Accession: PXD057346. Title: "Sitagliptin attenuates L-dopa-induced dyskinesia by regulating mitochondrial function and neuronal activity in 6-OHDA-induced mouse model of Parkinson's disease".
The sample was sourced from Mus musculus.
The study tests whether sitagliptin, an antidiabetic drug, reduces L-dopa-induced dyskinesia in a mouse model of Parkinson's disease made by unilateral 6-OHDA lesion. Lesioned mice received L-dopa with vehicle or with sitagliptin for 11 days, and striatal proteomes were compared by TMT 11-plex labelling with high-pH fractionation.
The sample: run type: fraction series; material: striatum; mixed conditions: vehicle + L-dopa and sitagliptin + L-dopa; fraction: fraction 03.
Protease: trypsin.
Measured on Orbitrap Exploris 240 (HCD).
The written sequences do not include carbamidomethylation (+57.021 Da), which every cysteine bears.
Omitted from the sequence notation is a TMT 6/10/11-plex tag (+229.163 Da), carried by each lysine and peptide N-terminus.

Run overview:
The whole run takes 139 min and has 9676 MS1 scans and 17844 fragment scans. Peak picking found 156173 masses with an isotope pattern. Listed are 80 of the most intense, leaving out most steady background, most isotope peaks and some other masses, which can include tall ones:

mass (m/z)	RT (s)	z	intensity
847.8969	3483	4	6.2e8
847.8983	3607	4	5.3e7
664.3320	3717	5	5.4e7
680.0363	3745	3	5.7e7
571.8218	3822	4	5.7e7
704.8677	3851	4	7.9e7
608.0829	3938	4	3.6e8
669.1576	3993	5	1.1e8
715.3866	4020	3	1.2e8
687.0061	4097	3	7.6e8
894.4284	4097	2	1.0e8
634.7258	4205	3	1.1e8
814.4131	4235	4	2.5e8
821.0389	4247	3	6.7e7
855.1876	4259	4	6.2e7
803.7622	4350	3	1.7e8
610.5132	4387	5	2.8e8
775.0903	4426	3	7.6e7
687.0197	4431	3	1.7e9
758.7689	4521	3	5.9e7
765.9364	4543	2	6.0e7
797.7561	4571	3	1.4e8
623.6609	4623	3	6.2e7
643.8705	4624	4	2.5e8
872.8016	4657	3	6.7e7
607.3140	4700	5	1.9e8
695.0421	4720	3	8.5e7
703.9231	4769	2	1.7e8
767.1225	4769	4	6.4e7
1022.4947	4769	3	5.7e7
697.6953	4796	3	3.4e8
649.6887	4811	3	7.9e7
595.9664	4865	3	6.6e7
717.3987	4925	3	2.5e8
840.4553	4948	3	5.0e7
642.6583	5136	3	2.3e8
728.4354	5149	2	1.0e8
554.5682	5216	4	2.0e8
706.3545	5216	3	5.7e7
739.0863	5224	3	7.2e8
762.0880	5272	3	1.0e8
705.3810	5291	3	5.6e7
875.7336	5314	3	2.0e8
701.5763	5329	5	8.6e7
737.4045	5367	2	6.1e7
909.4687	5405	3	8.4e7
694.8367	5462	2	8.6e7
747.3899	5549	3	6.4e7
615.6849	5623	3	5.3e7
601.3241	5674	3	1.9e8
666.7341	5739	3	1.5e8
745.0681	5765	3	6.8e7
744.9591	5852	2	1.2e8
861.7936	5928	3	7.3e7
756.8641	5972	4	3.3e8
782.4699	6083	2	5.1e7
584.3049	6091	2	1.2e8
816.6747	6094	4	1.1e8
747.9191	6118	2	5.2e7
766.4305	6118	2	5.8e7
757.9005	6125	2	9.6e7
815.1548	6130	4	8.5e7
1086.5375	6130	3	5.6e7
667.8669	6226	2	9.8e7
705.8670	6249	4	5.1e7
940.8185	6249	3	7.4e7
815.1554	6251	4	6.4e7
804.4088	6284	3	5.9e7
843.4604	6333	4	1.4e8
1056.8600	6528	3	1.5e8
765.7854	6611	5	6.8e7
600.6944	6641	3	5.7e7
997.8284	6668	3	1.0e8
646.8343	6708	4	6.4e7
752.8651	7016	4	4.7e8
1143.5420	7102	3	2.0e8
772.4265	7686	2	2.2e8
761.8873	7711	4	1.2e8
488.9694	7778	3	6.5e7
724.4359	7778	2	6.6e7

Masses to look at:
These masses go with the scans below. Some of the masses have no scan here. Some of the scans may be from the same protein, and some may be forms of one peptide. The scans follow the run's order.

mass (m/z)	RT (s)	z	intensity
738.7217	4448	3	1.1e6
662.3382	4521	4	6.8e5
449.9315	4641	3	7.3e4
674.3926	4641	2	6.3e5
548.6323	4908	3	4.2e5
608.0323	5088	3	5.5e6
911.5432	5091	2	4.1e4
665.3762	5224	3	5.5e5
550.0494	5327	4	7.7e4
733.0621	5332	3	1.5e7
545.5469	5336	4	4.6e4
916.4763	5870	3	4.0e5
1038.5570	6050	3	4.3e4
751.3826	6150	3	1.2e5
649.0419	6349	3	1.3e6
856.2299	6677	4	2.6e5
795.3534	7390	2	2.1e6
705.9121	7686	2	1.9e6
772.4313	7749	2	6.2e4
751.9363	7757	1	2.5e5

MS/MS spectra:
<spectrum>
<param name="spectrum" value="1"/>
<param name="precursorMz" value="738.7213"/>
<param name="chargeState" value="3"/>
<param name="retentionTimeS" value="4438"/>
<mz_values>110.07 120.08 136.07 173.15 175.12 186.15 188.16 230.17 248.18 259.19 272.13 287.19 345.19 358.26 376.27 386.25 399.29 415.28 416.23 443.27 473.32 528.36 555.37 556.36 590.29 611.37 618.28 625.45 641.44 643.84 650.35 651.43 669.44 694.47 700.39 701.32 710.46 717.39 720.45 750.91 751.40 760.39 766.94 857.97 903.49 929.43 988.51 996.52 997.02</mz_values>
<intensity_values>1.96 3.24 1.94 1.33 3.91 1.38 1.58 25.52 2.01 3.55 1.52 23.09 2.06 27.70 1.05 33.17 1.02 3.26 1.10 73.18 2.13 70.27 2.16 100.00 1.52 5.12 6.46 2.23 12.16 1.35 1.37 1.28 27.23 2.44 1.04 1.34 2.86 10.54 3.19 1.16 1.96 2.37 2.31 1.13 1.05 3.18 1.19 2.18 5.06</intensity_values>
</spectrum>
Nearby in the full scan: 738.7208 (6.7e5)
Explained peaks:
ion	m/z
y(1) +R	175.12
y(5)	650.35
y(6) +T	751.40
y(8)++ +KL	611.37
b(1) +N(+0.98)	345.19
b(2) +A	416.23
b(4) +SD	618.28
y(2)-NH3	272.13
b(5)-CH4SO	701.32
b(7)-CH4SO	929.43
a(4)	590.29
p-CH4SO+++	717.39
imm F	120.08
tag ion	230.17
Call: N(+0.98)ASDM(+15.99)IDKLTLTFNR - 85%; or something unlisted - 15%

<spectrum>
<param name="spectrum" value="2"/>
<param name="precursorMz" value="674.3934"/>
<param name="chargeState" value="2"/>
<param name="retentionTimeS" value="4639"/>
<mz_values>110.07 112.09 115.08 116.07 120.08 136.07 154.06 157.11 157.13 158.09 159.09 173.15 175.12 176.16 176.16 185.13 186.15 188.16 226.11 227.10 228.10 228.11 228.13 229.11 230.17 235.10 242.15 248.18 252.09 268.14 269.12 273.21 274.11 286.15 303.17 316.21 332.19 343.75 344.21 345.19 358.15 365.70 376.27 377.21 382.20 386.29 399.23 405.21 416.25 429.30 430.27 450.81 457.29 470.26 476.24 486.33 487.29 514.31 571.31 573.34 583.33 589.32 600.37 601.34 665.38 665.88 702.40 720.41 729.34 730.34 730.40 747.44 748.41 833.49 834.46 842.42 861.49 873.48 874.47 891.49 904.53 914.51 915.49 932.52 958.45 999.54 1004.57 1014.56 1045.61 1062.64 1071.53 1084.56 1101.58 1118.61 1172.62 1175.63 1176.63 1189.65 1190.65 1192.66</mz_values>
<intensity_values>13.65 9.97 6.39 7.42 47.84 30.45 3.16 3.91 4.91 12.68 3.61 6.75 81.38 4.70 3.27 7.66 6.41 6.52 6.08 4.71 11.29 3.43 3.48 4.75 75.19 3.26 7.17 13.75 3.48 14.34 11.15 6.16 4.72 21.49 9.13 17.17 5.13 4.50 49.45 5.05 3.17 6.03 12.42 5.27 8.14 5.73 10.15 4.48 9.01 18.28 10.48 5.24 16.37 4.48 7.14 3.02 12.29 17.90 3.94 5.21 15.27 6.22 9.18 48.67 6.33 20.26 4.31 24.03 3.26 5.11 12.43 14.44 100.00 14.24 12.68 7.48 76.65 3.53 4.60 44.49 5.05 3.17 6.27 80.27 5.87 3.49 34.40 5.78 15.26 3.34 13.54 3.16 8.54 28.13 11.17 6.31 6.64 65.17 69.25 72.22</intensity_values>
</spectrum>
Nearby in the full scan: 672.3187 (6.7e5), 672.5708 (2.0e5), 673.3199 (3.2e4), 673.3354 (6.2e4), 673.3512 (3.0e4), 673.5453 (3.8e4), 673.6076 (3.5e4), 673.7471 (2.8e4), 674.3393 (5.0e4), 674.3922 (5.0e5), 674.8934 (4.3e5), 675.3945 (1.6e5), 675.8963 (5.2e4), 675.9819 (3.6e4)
Explained peaks:
ion	m/z
y(1) +R	175.12
y(2) +Q	303.17
y(3) +L	416.25
y(4) +A	487.29
y(5) +L	600.37
y(6) +F	747.44
y(7) +S	834.46
y(8) +G	891.49
y(9) +L	1004.57
b(1) +N	344.21
b(2) +L	457.29
b(3) +G	514.31
b(4) +S	601.34
b(5) +F	748.41
b(6) +L	861.49
b(7) +A	932.52
b(8) +L	1045.61
y(1)-H2O	157.11
y(1)-NH3	158.09
y(2)-NH3	286.15
y(3)-NH3	399.23
y(4)-NH3	470.26
y(8)-H2O	873.48
y(8)-NH3	874.47
b(4)-H2O	583.33
b(5)-H2O	730.40
b(7)-H2O	914.51
b(7)-NH3	915.49
a(1)	316.21
a(2)	429.30
a(4)	573.34
a(5)	720.41
a(6)	833.49
a(7)	904.53
p-H2O++	665.38
p-NH3++	665.88
int LA-CO	157.13
int LA	185.13
int SF	235.10
int LQ	242.15
int FLA	332.19
int LGSF	405.21
imm R-NH3	112.09
imm F	120.08
tag ion	230.17
Call: NLGSFLALQR - 99%

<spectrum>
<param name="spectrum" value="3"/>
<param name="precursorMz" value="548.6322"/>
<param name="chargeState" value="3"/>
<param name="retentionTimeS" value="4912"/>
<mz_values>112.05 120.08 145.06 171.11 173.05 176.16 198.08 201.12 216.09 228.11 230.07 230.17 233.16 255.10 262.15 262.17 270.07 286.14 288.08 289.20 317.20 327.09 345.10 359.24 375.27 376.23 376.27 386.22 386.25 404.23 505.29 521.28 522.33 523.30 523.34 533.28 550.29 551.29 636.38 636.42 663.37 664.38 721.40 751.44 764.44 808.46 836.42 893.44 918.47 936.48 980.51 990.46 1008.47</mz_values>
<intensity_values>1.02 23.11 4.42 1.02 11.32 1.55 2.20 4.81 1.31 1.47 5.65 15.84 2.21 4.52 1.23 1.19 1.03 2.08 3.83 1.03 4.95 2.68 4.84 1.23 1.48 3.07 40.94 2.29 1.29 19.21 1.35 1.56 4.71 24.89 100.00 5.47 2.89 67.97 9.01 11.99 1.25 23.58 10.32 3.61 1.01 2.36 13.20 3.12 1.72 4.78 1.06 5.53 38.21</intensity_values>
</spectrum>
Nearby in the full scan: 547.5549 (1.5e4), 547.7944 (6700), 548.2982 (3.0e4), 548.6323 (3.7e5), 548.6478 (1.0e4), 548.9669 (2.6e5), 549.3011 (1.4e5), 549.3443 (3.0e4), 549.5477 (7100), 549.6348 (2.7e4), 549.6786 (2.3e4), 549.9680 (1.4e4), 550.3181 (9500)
Explained peaks:
ion	m/z
y(1) +K	376.27
y(2) +F	523.34
y(2)++	262.17
y(3) +I	636.42
y(4) +D	751.44
y(5) +G	808.46
y(7) +GD	980.51
b(1) +S	317.20
b(2) +S	404.23
b(3) +F	551.29
b(4) +I	664.38
b(5) +G	721.40
b(6) +D	836.42
b(7) +G	893.44
b(8) +D	1008.47
y(1)-NH3	359.24
b(2)-H2O	386.22
b(3)-H2O	533.28
b(8)-H2O	990.46
a(1)	289.20
a(2)	376.23
a(3)	523.30
a(4)	636.38
int GD-CO	145.06
int IG	171.11
int GD	173.05
int GDG	230.07
int IGD	286.14
int DGD	288.08
int GDGD	345.10
imm F	120.08
tag ion	230.17
Call: SSFIGDGDIFK - 99%

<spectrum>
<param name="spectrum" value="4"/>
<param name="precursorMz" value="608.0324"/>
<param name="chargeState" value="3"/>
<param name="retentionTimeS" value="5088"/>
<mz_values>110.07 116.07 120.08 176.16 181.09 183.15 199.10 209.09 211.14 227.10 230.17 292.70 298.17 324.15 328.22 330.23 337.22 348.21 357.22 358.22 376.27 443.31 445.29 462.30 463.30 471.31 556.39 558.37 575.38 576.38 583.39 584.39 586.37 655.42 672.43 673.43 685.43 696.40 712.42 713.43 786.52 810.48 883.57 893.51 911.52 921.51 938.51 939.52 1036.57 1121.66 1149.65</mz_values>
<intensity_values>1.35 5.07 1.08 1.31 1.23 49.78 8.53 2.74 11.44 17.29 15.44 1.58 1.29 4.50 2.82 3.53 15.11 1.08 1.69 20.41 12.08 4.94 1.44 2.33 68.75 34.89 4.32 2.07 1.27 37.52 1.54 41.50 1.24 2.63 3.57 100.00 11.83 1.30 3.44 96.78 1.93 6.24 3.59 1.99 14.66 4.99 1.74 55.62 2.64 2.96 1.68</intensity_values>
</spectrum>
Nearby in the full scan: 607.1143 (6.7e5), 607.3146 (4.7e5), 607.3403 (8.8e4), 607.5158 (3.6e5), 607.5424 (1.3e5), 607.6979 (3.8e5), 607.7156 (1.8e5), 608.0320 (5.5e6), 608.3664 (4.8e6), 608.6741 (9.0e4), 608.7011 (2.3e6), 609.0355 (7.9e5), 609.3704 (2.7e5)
Explained peaks:
ion	m/z
y(1) +K	376.27
y(2) +S	463.30
y(3) +L	576.38
y(4) +P	673.43
y(4)++	337.22
y(5) +I	786.52
y(6) +P	883.57
b(1) +Q	358.22
b(2) +L	471.31
b(3) +L	584.39
b(4) +E	713.43
b(5) +P	810.48
b(6) +E	939.52
b(7) +P	1036.57
b(8) +I	1149.65
y(2)-H2O	445.29
y(3)-H2O	558.37
y(4)-H2O	655.42
y(4)-H2O++	328.22
b(4)-NH3	696.40
b(6)-H2O	921.51
a(1)	330.23
a(2)	443.31
a(3)	556.39
a(4)	685.43
a(6)	911.52
a(8)	1121.66
int PI-CO	183.15
int EP-CO	199.10
int EP-H2O	209.09
int PI	211.14
int EP	227.10
int PLS	298.17
int PEP	324.15
tag ion	230.17
Call: QLLEPEPIPLSK - 99%

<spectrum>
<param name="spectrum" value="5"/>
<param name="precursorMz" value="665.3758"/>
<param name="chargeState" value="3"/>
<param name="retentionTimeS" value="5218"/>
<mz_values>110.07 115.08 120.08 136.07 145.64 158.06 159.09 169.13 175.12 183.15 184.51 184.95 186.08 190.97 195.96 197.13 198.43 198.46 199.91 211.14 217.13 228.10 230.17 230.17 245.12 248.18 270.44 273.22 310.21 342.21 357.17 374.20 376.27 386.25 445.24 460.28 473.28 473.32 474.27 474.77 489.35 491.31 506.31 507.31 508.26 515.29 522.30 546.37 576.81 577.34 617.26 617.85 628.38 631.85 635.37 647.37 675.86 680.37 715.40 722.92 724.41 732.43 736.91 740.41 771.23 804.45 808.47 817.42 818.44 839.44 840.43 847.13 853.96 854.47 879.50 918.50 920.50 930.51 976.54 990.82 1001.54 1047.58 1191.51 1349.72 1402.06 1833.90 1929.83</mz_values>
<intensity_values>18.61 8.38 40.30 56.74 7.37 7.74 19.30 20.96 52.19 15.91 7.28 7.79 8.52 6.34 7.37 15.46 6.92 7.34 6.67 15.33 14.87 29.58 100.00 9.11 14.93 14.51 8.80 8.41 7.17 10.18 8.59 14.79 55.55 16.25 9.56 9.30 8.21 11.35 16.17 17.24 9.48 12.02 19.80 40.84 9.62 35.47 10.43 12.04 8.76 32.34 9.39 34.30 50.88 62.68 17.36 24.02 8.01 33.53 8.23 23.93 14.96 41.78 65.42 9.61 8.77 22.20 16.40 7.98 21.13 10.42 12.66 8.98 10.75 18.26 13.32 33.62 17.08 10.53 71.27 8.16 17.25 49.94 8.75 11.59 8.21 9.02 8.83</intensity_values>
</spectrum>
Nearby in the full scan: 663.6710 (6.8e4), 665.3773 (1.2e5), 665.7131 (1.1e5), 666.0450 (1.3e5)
Explained peaks:
ion	m/z
y(1) +R	175.12
y(4) +YAL	522.30
y(5) +L	635.37
y(6) +P	732.43
y(7) +F	879.50
y(8) +P	976.54
y(9) +A	1047.58
y(12)++ +LYR	740.41
y(14)++ +VE	854.47
b(2) +GV	386.25
b(3) +E	515.29
b(4) +L	628.38
b(6)++ +YR	474.27
b(9)++ +APF	631.85
b(10)++ +P	680.37
b(11)++ +L	736.91
b(12)++ +Y	818.44
b(13)++ +A	853.96
y(3)-NH3	342.21
y(6)-NH3	715.40
y(11)-NH3	1349.72
b(6)-NH3	930.51
b(7)-NH3	1001.54
int PLY	374.20
int PLYA	445.24
imm F	120.08
imm Y	136.07
tag ion	230.17
b(6)++ isotope	474.77
Call: GVELYRAPFPLYALR - 99%

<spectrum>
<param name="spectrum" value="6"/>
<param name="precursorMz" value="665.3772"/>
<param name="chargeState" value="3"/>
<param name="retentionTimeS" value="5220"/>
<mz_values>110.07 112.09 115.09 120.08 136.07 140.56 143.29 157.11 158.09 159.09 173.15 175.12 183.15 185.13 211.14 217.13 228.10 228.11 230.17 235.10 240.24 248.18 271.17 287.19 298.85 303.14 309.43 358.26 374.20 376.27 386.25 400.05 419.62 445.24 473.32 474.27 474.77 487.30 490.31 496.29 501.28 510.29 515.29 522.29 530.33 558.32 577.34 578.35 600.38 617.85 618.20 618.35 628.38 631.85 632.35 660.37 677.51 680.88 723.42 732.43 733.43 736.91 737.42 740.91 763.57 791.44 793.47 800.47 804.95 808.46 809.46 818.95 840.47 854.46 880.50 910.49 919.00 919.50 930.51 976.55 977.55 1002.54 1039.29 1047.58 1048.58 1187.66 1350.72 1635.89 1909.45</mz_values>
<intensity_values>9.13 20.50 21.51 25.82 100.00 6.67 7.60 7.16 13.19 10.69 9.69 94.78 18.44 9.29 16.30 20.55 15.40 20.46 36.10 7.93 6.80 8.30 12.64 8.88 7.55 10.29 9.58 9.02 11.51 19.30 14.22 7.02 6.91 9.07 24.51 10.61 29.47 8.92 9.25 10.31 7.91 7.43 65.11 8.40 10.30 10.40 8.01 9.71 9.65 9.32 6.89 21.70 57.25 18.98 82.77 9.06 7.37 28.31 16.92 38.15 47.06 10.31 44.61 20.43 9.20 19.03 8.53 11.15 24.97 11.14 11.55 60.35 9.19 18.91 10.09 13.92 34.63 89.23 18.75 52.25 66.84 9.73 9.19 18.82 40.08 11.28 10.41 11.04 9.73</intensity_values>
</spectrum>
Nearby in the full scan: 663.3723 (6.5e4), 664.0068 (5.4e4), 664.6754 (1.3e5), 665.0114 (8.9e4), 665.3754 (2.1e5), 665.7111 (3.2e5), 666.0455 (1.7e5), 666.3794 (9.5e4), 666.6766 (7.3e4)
Same precursor as scan 5 and at about the same time. Recurring here: that scan's b(9)++, b(11)++, y(1), y(4), y(6), y(8), y(9) and y(14)++.
Explained peaks:
ion	m/z
y(1) +R	175.12
y(4) +YAL	522.29
y(6) +PL	732.43
y(8) +PF	976.55
y(9) +A	1047.58
y(14)++	854.46
b(1) +G	287.19
b(2) +V	386.25
b(3) +E	515.29
b(4) +L	628.38
b(5) +Y	791.44
b(6)++ +R	474.27
b(8)++ +AP	558.32
b(9)++ +F	631.85
b(11)++ +PL	736.91
b(12) +Y	1635.89
y(1)-H2O	157.11
y(1)-NH3	158.09
y(2)-NH3	271.17
y(5)-NH3	618.35
b(6)-NH3	930.51
b(7)-NH3++	501.28
a(2)	358.26
a(3)	487.30
a(4)	600.38
int PLY	374.20
int PLYA	445.24
imm R-NH3	112.09
imm F	120.08
imm Y	136.07
tag ion	230.17
Call: GVELYRAPFPLYALR - 99%

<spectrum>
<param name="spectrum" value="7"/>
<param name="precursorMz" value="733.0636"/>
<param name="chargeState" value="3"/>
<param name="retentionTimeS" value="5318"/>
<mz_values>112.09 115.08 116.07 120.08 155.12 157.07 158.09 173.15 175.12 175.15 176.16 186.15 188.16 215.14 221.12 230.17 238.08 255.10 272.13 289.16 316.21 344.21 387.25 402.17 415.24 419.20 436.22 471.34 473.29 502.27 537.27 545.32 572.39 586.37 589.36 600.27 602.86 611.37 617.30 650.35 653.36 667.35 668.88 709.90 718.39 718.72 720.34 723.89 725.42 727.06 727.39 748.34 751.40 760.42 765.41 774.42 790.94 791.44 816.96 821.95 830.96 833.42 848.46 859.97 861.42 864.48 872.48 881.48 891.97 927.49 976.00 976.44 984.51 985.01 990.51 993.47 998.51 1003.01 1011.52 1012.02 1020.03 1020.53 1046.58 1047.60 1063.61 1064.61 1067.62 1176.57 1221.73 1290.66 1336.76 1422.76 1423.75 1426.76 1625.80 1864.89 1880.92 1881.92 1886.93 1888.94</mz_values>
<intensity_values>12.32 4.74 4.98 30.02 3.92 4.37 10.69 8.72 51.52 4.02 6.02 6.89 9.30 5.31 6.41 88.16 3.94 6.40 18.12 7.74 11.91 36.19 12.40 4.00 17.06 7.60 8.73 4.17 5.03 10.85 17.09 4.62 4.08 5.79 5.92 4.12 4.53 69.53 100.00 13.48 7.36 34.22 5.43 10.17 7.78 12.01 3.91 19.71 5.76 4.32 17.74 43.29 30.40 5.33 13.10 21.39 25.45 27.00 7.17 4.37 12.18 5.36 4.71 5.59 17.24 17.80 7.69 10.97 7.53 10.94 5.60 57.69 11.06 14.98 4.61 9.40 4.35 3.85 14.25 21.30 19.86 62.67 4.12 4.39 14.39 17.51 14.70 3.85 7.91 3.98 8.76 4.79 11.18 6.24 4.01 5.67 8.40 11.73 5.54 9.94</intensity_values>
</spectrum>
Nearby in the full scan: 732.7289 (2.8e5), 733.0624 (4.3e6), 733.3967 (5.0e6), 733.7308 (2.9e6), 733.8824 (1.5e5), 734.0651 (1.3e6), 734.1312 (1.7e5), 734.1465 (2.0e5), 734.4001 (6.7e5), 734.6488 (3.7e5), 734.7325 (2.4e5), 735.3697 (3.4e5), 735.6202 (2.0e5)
Compared with scan 1, the neutral mass is about 16.97 Da lighter. The peaks in common include that scan's y(1), y(5), y(6) and y(8)++.
Explained peaks:
ion	m/z
y(1) +R	175.12
y(2) +N	289.16
y(3) +F	436.22
y(4) +T	537.27
y(5) +L	650.35
y(6) +T	751.40
y(7) +L	864.48
y(8) +K	1221.73
y(8)++	611.37
y(9) +D	1336.76
y(9)++	668.88
y(10)++ +I	725.42
y(11)++ +M	790.94
y(12)++ +D	848.46
y(13)++ +S	891.97
y(14)++ +A	927.49
b(1) +N	344.21
b(2) +A	415.24
b(3) +S	502.27
b(4) +D	617.30
b(5) +M	748.34
b(6) +I	861.42
b(7) +D	976.44
b(8)++ +K	667.35
b(9)++ +L	723.89
b(10)++ +T	774.42
b(11)++ +L	830.96
b(12)++ +T	881.48
y(1)-NH3	158.09
y(2)-NH3	272.13
y(3)-NH3	419.20
y(8)-NH3++	602.86
b(4)-NH3	600.27
b(10)-H2O++	765.41
b(11)-H2O++	821.95
b(12)-H2O++	872.48
a(1)	316.21
a(2)	387.25
a(5)	720.34
a(6)	833.42
p-H2O+++	727.06
p-NH3+++	727.39
int LT	215.14
int KL	471.34
int DK	473.29
int KLT	572.39
int IDK	586.37
imm R-NH3	112.09
imm F	120.08
tag ion	230.17
y(11)++ isotope	791.44
Call: NASDMIDKLTLTFNR - 99%

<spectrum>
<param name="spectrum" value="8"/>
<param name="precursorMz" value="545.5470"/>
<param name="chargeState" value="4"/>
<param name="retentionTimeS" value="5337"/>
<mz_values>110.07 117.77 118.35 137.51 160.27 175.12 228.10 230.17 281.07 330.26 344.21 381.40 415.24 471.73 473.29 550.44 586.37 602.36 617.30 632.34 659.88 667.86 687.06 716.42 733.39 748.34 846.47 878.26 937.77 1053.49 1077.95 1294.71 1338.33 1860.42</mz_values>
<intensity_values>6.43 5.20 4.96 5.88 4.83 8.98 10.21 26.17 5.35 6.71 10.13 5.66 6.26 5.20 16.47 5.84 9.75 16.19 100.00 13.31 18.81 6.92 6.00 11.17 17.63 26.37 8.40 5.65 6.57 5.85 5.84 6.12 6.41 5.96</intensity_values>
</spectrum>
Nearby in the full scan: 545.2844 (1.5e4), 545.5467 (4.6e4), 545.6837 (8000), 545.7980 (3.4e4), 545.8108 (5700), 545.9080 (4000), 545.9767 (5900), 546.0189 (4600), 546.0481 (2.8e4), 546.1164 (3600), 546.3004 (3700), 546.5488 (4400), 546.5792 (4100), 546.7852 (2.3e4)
Compared with scan 7, the neutral mass is about 18.01 Da lighter. Shared peaks include scan 7's b(1), b(2), b(4), b(5) and y(1). Moved by the same mass, divided by the ion's charge: that scan's y(5) to 632.34, y(6) to 733.39, y(7) to 846.47, y(8)++ to 602.36, y(9)++ to 659.88.
Explained peaks:
ion	m/z
y(1) +R	175.12
y(5)	632.34
y(6) +T	733.39
y(7) +L	846.47
y(8)++ +K	602.36
y(9)++ +D	659.88
y(10)++ +I	716.42
b(1) +N	344.21
b(2) +A	415.24
b(4) +SD	617.30
b(5) +M	748.34
int DK	473.29
int IDK	586.37
tag ion	230.17
Call: NASDMIDKLTLT(-18.01)FNR - 80%; or something unlisted - 20%

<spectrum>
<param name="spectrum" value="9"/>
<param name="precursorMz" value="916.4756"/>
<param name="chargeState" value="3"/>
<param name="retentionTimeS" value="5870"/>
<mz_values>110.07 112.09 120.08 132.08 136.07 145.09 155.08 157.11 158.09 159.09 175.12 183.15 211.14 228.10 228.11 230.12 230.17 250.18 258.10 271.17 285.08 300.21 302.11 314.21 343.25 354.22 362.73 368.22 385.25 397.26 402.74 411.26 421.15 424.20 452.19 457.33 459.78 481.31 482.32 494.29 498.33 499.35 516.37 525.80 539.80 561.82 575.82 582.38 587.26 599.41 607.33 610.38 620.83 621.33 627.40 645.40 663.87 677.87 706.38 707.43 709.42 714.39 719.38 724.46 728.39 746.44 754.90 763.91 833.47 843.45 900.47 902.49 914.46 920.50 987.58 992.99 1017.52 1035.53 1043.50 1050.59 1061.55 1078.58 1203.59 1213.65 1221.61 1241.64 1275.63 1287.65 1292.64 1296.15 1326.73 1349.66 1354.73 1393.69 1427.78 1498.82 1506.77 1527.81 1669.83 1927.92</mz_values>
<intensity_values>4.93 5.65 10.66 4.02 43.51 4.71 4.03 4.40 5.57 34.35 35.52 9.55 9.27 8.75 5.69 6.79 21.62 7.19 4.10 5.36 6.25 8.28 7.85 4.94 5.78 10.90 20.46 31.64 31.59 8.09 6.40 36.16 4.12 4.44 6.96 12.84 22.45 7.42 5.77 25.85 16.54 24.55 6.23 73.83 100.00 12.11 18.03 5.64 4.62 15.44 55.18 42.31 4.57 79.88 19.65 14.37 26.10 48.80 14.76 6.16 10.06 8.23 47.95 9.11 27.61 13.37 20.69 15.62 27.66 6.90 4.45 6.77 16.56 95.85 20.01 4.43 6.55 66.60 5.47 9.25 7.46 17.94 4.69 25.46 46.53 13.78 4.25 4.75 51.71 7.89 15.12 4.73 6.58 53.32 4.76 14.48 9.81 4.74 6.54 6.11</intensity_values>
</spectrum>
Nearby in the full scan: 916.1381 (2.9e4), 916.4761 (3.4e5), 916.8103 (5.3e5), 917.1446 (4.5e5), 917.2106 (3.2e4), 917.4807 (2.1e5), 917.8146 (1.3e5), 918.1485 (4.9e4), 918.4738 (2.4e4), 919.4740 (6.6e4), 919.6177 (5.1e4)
Explained peaks:
ion	m/z
y(1) +R	175.12
y(3) +PL	385.25
y(4) +L	498.33
y(5) +F	645.40
y(6) +T	746.44
y(7) +S	833.47
y(8) +S	920.50
y(9) +D	1035.53
y(10) +W	1221.61
y(11) +A	1292.64
y(12) +T	1393.69
y(13) +L	1506.77
y(14) +Y	1669.83
b(1) +L	343.25
b(2) +R	499.35
b(2)++	250.18
b(3) +Q	627.40
b(3)++	314.21
b(4) +P	724.46
b(4)++	362.73
b(5)++ +P	411.26
b(6)++ +P	459.78
b(7) +C	1078.58
b(7)++	539.80
b(8) +Y	1241.64
b(8)++	621.33
b(9) +L	1354.73
b(9)++	677.87
b(10)++ +T	728.39
b(11)++ +A	763.91
b(13)++ +WD	914.46
y(1)-H2O	157.11
y(1)-NH3	158.09
y(2)-NH3	271.17
y(3)-NH3	368.22
y(4)-NH3	481.31
y(8)-H2O	902.49
y(9)-H2O	1017.52
y(10)-H2O	1203.59
b(2)-NH3	482.32
b(3)-NH3	610.38
b(4)-NH3	707.43
b(4)-NH3++	354.22
b(5)-NH3++	402.74
b(7)-NH3	1061.55
b(10)-H2O++	719.38
b(11)-H2O++	754.90
b(16)-NH3++	1043.50
a(3)	599.41
a(7)	1050.59
a(8)	1213.65
a(9)	1326.73
int LP-CO	183.15
int LP	211.14
int WD	302.11
int PCY	421.15
int PPPC	452.19
imm R-NH3	112.09
imm F	120.08
imm Y	136.07
imm W	159.09
tag ion	230.17
Call: LRQPPPCYLTAWDSSTFLPLR - 99%

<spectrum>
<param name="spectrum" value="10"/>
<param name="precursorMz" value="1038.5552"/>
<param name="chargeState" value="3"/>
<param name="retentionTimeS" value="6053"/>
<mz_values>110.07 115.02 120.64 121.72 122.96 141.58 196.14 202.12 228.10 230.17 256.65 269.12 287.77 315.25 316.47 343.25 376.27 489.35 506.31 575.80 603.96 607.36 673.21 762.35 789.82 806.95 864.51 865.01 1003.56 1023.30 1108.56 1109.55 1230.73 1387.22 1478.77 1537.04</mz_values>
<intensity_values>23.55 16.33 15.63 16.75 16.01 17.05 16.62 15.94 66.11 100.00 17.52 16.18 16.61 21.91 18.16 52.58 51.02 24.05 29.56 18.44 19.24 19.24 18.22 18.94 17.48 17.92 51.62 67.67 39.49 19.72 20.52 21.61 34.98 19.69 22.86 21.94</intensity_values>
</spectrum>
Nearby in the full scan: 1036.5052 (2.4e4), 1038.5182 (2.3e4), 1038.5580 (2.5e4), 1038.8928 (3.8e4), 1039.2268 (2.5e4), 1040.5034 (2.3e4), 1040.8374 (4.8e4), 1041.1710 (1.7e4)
Explained peaks:
ion	m/z
y(1) +K	376.27
y(2) +L	489.35
y(9)	1230.73
y(13)++	864.51
y(15)++ +YD	1003.56
b(1) +I	343.25
b(2) +Y	506.31
b(3) +T	607.36
b(8)	1108.56
a(1)	315.25
tag ion	230.17
y(13)++ isotope	865.01
Call: IYTSIGEDYDERVLPSITTEILK - 90%

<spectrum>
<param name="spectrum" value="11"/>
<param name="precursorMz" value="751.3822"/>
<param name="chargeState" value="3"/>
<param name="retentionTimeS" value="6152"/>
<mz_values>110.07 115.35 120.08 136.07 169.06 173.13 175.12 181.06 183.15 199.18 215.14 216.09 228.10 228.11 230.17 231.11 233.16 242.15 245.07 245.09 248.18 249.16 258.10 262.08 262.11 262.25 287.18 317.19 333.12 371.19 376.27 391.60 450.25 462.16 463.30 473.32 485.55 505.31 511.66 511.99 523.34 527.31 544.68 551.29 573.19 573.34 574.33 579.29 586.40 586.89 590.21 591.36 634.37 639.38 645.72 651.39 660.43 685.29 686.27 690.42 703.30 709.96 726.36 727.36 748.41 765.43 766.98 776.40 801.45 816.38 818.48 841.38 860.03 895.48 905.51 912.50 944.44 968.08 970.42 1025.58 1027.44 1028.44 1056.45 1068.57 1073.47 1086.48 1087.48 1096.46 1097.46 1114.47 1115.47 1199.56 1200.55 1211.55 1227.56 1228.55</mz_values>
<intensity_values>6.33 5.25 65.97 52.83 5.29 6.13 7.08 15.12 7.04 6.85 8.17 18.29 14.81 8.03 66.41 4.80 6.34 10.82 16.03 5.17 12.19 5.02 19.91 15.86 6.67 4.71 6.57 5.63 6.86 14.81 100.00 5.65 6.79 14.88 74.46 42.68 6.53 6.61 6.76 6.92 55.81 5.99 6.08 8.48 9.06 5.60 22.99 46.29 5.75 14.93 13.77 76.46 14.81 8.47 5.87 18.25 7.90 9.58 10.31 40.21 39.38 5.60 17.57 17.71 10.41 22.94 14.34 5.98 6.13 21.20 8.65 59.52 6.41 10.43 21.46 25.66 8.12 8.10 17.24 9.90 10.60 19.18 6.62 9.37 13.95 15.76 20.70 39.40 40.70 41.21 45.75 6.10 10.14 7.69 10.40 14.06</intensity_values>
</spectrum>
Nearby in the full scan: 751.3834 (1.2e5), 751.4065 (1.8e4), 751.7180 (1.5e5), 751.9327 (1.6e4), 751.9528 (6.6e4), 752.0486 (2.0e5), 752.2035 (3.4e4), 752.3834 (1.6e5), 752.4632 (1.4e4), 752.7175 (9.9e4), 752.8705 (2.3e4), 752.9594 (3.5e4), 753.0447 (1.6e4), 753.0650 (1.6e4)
Explained peaks:
ion	m/z
y(1) +K	376.27
y(2) +F	523.34
y(3) +Q	651.39
y(4) +N	765.43
y(5) +F	912.50
y(6) +I	1025.58
b(2) +GY	450.25
b(3) +E	579.29
b(4) +F	726.36
b(5) +D	841.38
b(6) +E	970.42
b(7) +G	1027.44
b(8) +S	1114.47
b(9) +I	1227.56
y(3)-NH3	634.37
y(4)-NH3	748.41
y(5)-NH3	895.48
b(8)-H2O	1096.46
a(3)	551.29
a(8)	1086.48
a(9)	1199.56
imm F	120.08
imm Y	136.07
tag ion	230.17
a(8) isotope	1087.48
b(8)-H2O isotope	1097.46
b(8) isotope	1115.47
b(9) isotope	1228.55
Call: GYEFDEGSIIFNQFK - 99%

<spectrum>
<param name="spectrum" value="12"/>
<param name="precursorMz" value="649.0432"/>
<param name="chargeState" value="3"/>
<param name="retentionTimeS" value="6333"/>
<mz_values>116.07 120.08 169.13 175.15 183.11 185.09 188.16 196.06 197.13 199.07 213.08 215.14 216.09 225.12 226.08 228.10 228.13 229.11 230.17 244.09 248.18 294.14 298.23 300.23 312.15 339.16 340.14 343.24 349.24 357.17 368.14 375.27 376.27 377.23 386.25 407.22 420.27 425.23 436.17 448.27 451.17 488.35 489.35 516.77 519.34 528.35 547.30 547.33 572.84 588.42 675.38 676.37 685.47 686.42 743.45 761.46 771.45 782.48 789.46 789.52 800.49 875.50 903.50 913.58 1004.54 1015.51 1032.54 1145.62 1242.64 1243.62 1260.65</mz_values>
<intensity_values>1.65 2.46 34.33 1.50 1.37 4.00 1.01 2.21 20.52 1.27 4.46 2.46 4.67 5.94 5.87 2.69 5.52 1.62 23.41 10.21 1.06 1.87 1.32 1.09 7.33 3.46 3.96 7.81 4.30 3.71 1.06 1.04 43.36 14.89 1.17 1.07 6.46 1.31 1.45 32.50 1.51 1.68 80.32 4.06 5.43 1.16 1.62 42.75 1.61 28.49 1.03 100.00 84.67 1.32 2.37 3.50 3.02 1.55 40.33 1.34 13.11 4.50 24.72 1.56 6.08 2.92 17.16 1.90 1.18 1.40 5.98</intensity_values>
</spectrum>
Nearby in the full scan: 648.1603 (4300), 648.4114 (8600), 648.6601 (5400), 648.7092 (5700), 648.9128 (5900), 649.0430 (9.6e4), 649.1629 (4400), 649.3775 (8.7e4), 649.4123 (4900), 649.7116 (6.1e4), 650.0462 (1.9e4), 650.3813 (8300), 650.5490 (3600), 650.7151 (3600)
Explained peaks:
ion	m/z
y(1) +K	376.27
y(2) +L	489.35
y(3) +V	588.42
y(4) +P	685.47
y(4)++	343.24
y(5) +D	800.49
y(6) +L	913.58
b(1) +F	377.23
b(2) +A	448.27
b(3) +V	547.33
b(4) +E	676.37
b(5) +L	789.46
b(6) +N	903.50
b(7) +E	1032.54
b(8) +L	1145.62
b(9) +D	1260.65
y(5)-H2O	782.48
b(5)-H2O	771.45
b(7)-NH3	1015.51
b(9)-H2O	1242.64
b(9)-NH3	1243.62
a(1)	349.24
a(2)	420.27
a(3)	519.34
a(5)	761.46
a(6)	875.50
a(7)	1004.54
int PV-CO	169.13
int DP-CO	185.09
int PV	197.13
int DP	213.08
int NE-CO	216.09
int NE-H2O	226.08
int LN	228.13
int VE	229.11
int NE	244.09
int DPV	312.15
int ELN-H2O	339.16
int ELN	357.17
int LDPV	425.23
imm F	120.08
tag ion	230.17
Call: FAVELNELDPVLK - 99%

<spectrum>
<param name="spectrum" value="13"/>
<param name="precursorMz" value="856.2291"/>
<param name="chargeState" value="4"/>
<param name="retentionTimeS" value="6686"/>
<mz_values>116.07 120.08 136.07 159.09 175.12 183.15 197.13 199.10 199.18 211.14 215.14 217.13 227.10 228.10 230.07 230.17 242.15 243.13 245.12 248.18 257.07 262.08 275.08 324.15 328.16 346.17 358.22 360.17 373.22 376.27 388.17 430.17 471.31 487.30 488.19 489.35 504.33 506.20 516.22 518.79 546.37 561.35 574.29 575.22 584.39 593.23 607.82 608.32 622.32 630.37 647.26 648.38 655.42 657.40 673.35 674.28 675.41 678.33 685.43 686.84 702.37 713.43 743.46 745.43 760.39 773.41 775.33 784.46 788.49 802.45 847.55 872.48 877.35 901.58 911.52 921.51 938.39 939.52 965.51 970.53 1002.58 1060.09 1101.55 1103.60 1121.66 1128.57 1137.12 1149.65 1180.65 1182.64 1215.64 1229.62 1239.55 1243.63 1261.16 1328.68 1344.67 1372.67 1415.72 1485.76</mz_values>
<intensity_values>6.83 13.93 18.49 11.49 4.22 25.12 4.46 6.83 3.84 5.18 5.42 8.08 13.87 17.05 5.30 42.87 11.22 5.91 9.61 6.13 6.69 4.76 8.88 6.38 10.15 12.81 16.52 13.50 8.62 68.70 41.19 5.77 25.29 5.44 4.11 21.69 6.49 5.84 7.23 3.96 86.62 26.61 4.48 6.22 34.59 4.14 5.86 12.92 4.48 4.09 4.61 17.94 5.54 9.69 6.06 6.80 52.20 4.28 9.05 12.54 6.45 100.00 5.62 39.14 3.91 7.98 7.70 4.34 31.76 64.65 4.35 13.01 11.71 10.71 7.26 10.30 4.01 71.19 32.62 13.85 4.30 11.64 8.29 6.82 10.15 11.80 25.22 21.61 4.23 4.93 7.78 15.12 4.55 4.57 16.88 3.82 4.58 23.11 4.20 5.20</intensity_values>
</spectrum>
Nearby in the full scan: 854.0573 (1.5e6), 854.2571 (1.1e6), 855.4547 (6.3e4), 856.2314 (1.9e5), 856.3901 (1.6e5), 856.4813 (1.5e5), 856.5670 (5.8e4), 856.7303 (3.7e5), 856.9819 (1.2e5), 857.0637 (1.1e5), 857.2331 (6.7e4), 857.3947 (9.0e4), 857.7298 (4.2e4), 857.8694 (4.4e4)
Relative to scan 4, the neutral mass is about 1599.81 Da heavier. Recurring here: that scan's b(1), b(2), b(3), b(4), b(6), b(8) and y(1). Moved by the same mass, divided by the ion's charge: that scan's y(4)++ to 1137.12 (y(16)++ here).
Explained peaks:
ion	m/z
y(1) +K	376.27
y(2) +L	489.35
y(3) +G	546.37
y(4) +E	675.41
y(5) +I	788.49
y(6) +I	901.58
y(16)++	1137.12
b(1) +Q	358.22
b(2) +L	471.31
b(3) +L	584.39
b(4) +E	713.43
b(6) +PE	939.52
b(8) +PI	1149.65
b(14)++	1002.58
b(15)++ +D	1060.09
b(16)++ +S	1103.60
b(18)++ +WE	1261.16
y(4)-H2O	657.40
b(6)-H2O	921.51
a(4)	685.43
a(6)	911.52
a(8)	1121.66
int PI-CO	183.15
int EP-CO	199.10
int PI	211.14
int LE-CO	215.14
int EP	227.10
int LE	243.13
int PEP	324.15
int KE	487.30
int PLSK	655.42
int PLSKE	784.46
imm W	159.09
tag ion	230.17
Call: QLLEPEPIPLSKEADSWEIIEGLK - 99%

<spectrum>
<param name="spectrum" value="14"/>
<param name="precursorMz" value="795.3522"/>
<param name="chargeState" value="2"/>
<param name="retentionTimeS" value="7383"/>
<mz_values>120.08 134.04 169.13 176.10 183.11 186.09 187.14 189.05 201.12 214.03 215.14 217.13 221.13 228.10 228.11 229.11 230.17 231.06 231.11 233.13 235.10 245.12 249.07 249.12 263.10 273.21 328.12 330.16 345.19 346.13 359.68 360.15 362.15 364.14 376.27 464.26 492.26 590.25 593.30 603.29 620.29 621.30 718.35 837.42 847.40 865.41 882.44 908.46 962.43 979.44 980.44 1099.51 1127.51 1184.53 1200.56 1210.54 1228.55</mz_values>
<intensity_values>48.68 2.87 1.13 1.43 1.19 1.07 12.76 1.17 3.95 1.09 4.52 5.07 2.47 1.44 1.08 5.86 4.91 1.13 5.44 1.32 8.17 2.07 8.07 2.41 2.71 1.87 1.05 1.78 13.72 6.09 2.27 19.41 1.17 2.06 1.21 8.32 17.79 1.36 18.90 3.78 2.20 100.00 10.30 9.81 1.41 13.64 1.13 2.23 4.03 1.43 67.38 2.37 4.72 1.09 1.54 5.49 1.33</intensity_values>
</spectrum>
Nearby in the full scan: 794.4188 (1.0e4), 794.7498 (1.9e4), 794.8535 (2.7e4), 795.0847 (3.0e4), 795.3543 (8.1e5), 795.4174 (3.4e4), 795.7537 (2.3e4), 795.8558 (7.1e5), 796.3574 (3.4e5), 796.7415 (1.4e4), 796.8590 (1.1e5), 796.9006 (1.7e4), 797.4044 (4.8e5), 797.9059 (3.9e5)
Explained peaks:
ion	m/z
y(1) +D	134.04
y(2) +D	249.07
y(3) +L	362.15
b(1) +D	345.19
b(2) +F	492.26
b(3) +E	621.30
b(4) +P	718.35
b(5) +F	865.41
b(6) +D	980.44
b(7) +F	1127.51
b(8) +T	1228.55
y(2)-H2O	231.06
b(3)-H2O	603.29
b(5)-H2O	847.40
b(6)-H2O	962.43
b(8)-H2O	1210.54
a(2)	464.26
a(3)	593.30
a(5)	837.42
a(7)	1099.51
a(8)	1200.56
int TL-CO	187.14
int LD-CO	201.12
int TL	215.14
int PF-CO	217.13
int FT-CO	221.13
int LD	229.11
int FT-H2O	231.11
int FD-CO	235.10
int PF	245.12
int FT	249.12
int FD	263.10
int TLD	330.16
int DFT-H2O	346.13
int PFD	360.15
int DFT	364.14
imm F	120.08
tag ion	230.17
Call: DFEPFDFTLDD - 99%

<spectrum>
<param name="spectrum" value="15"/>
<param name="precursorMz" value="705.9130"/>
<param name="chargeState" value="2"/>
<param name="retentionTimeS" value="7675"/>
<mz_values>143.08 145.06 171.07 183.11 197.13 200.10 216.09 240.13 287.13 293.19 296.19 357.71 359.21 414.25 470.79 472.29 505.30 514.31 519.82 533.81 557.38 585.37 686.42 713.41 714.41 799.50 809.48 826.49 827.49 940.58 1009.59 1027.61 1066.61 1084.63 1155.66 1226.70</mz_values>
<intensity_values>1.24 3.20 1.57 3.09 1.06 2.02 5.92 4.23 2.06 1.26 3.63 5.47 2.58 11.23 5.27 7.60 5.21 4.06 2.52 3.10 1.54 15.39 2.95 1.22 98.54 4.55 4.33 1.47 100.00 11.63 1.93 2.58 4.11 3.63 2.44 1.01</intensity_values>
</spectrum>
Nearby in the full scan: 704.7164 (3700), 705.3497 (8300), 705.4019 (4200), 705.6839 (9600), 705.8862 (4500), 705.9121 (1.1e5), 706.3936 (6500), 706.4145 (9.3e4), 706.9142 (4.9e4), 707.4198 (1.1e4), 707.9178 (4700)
Explained peaks: no assignments
Call: no confident match

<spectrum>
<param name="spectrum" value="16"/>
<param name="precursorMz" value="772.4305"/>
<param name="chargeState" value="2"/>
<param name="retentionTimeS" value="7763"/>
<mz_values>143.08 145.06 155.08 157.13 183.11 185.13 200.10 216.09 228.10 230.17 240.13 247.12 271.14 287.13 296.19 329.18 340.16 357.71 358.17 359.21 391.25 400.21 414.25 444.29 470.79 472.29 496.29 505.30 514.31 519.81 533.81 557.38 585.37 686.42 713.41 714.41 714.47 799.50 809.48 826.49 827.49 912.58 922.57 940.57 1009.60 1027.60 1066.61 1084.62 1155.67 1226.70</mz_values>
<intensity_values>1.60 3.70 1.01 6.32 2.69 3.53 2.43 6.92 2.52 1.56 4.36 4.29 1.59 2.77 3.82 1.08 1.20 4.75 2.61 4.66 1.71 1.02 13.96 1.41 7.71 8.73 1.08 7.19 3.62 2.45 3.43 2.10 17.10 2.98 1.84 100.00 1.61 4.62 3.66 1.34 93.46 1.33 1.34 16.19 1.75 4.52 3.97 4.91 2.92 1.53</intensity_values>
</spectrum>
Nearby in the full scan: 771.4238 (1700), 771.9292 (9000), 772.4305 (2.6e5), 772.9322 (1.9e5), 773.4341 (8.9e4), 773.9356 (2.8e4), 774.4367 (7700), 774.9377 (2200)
Explained peaks:
ion	m/z
y(2) +LD	247.12
b(1) +E	359.21
b(2) +L	472.29
b(3) +I	585.37
b(4) +E	714.41
b(5) +I	827.49
b(6) +I	940.57
b(7) +S	1027.60
b(8) +G	1084.62
b(9) +A	1155.67
b(10) +A	1226.70
b(5)-H2O	809.48
b(6)-H2O	922.57
b(7)-H2O	1009.60
b(8)-H2O	1066.61
a(2)	444.29
a(3)	557.38
a(4)	686.42
a(5)	799.50
a(6)	912.58
int AA	143.08
int SG	145.06
int AL-CO	157.13
int AL	185.13
int GAA	200.10
int SGA	216.09
int GAAA	271.14
int SGAA	287.13
int ISGA	329.18
tag ion	230.17
Call: ELIEIISGAAALD - 99%

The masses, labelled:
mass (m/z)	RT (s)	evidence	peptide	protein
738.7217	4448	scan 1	N(+0.98)ASDM(+15.99)IDKLTLTFNR	Atp5f1c
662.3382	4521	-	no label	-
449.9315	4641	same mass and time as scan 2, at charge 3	NLGSFLALQR	Adgrb1
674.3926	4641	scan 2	NLGSFLALQR	Adgrb1
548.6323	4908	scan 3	SSFIGDGDIFK	Adgrb1
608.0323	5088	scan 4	QLLEPEPIPLSK	Osbpl6
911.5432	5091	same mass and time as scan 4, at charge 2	QLLEPEPIPLSK	Osbpl6
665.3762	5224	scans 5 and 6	GVELYRAPFPLYALR	Preb
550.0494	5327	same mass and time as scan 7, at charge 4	NASDMIDKLTLTFNR	Atp5f1c
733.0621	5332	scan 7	NASDMIDKLTLTFNR	Atp5f1c
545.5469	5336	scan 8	NASDMIDKLTLT(-18.01)FNR (uncertain)	Atp5f1c, if the peptide is right
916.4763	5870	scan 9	LRQPPPCYLTAWDSSTFLPLR	Preb
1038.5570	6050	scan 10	IYTSIGEDYDERVLPSITTEILK	Phb1
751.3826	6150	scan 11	GYEFDEGSIIFNQFK	Atp5f1c
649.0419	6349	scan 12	FAVELNELDPVLK	Osbpl6
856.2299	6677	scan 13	QLLEPEPIPLSKEADSWEIIEGLK	Osbpl6
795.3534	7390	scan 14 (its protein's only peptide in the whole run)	DFEPFDFTLDD	Cwf19l1 (rests on one peptide)
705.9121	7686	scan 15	no label	-
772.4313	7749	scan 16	ELIEIISGAAALD	Atp5f1c
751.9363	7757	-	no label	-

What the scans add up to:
- Scans 1, 7, 11 and 16: 3 peptides of ATP synthase F(1) complex subunit gamma, mitochondrial (Atp5f1c, Q91VR2). These scans cover residues 177-191, 263-277 and 286-298 of its 298 residues. Scan 8 may belong here too.
- Scans 2 and 3: 2 peptides of Adhesion G protein-coupled receptor B1 (Adgrb1, Q3UHD1). These scans cover residues 834-843 and 1315-1325 of its 1582 residues.
- Scans 4, 12 and 13: 3 peptides of Oxysterol-binding protein-related protein 6 (Osbpl6, Q8BXR9). These scans cover residues 54-77 and 856-868 of its 959 residues.
- Scans 5, 6 and 9: 2 peptides of Guanine nucleotide-exchange factor SEC12 (Preb, Q9WUQ2). These scans cover residues 6-20 and 274-294 of its 417 residues.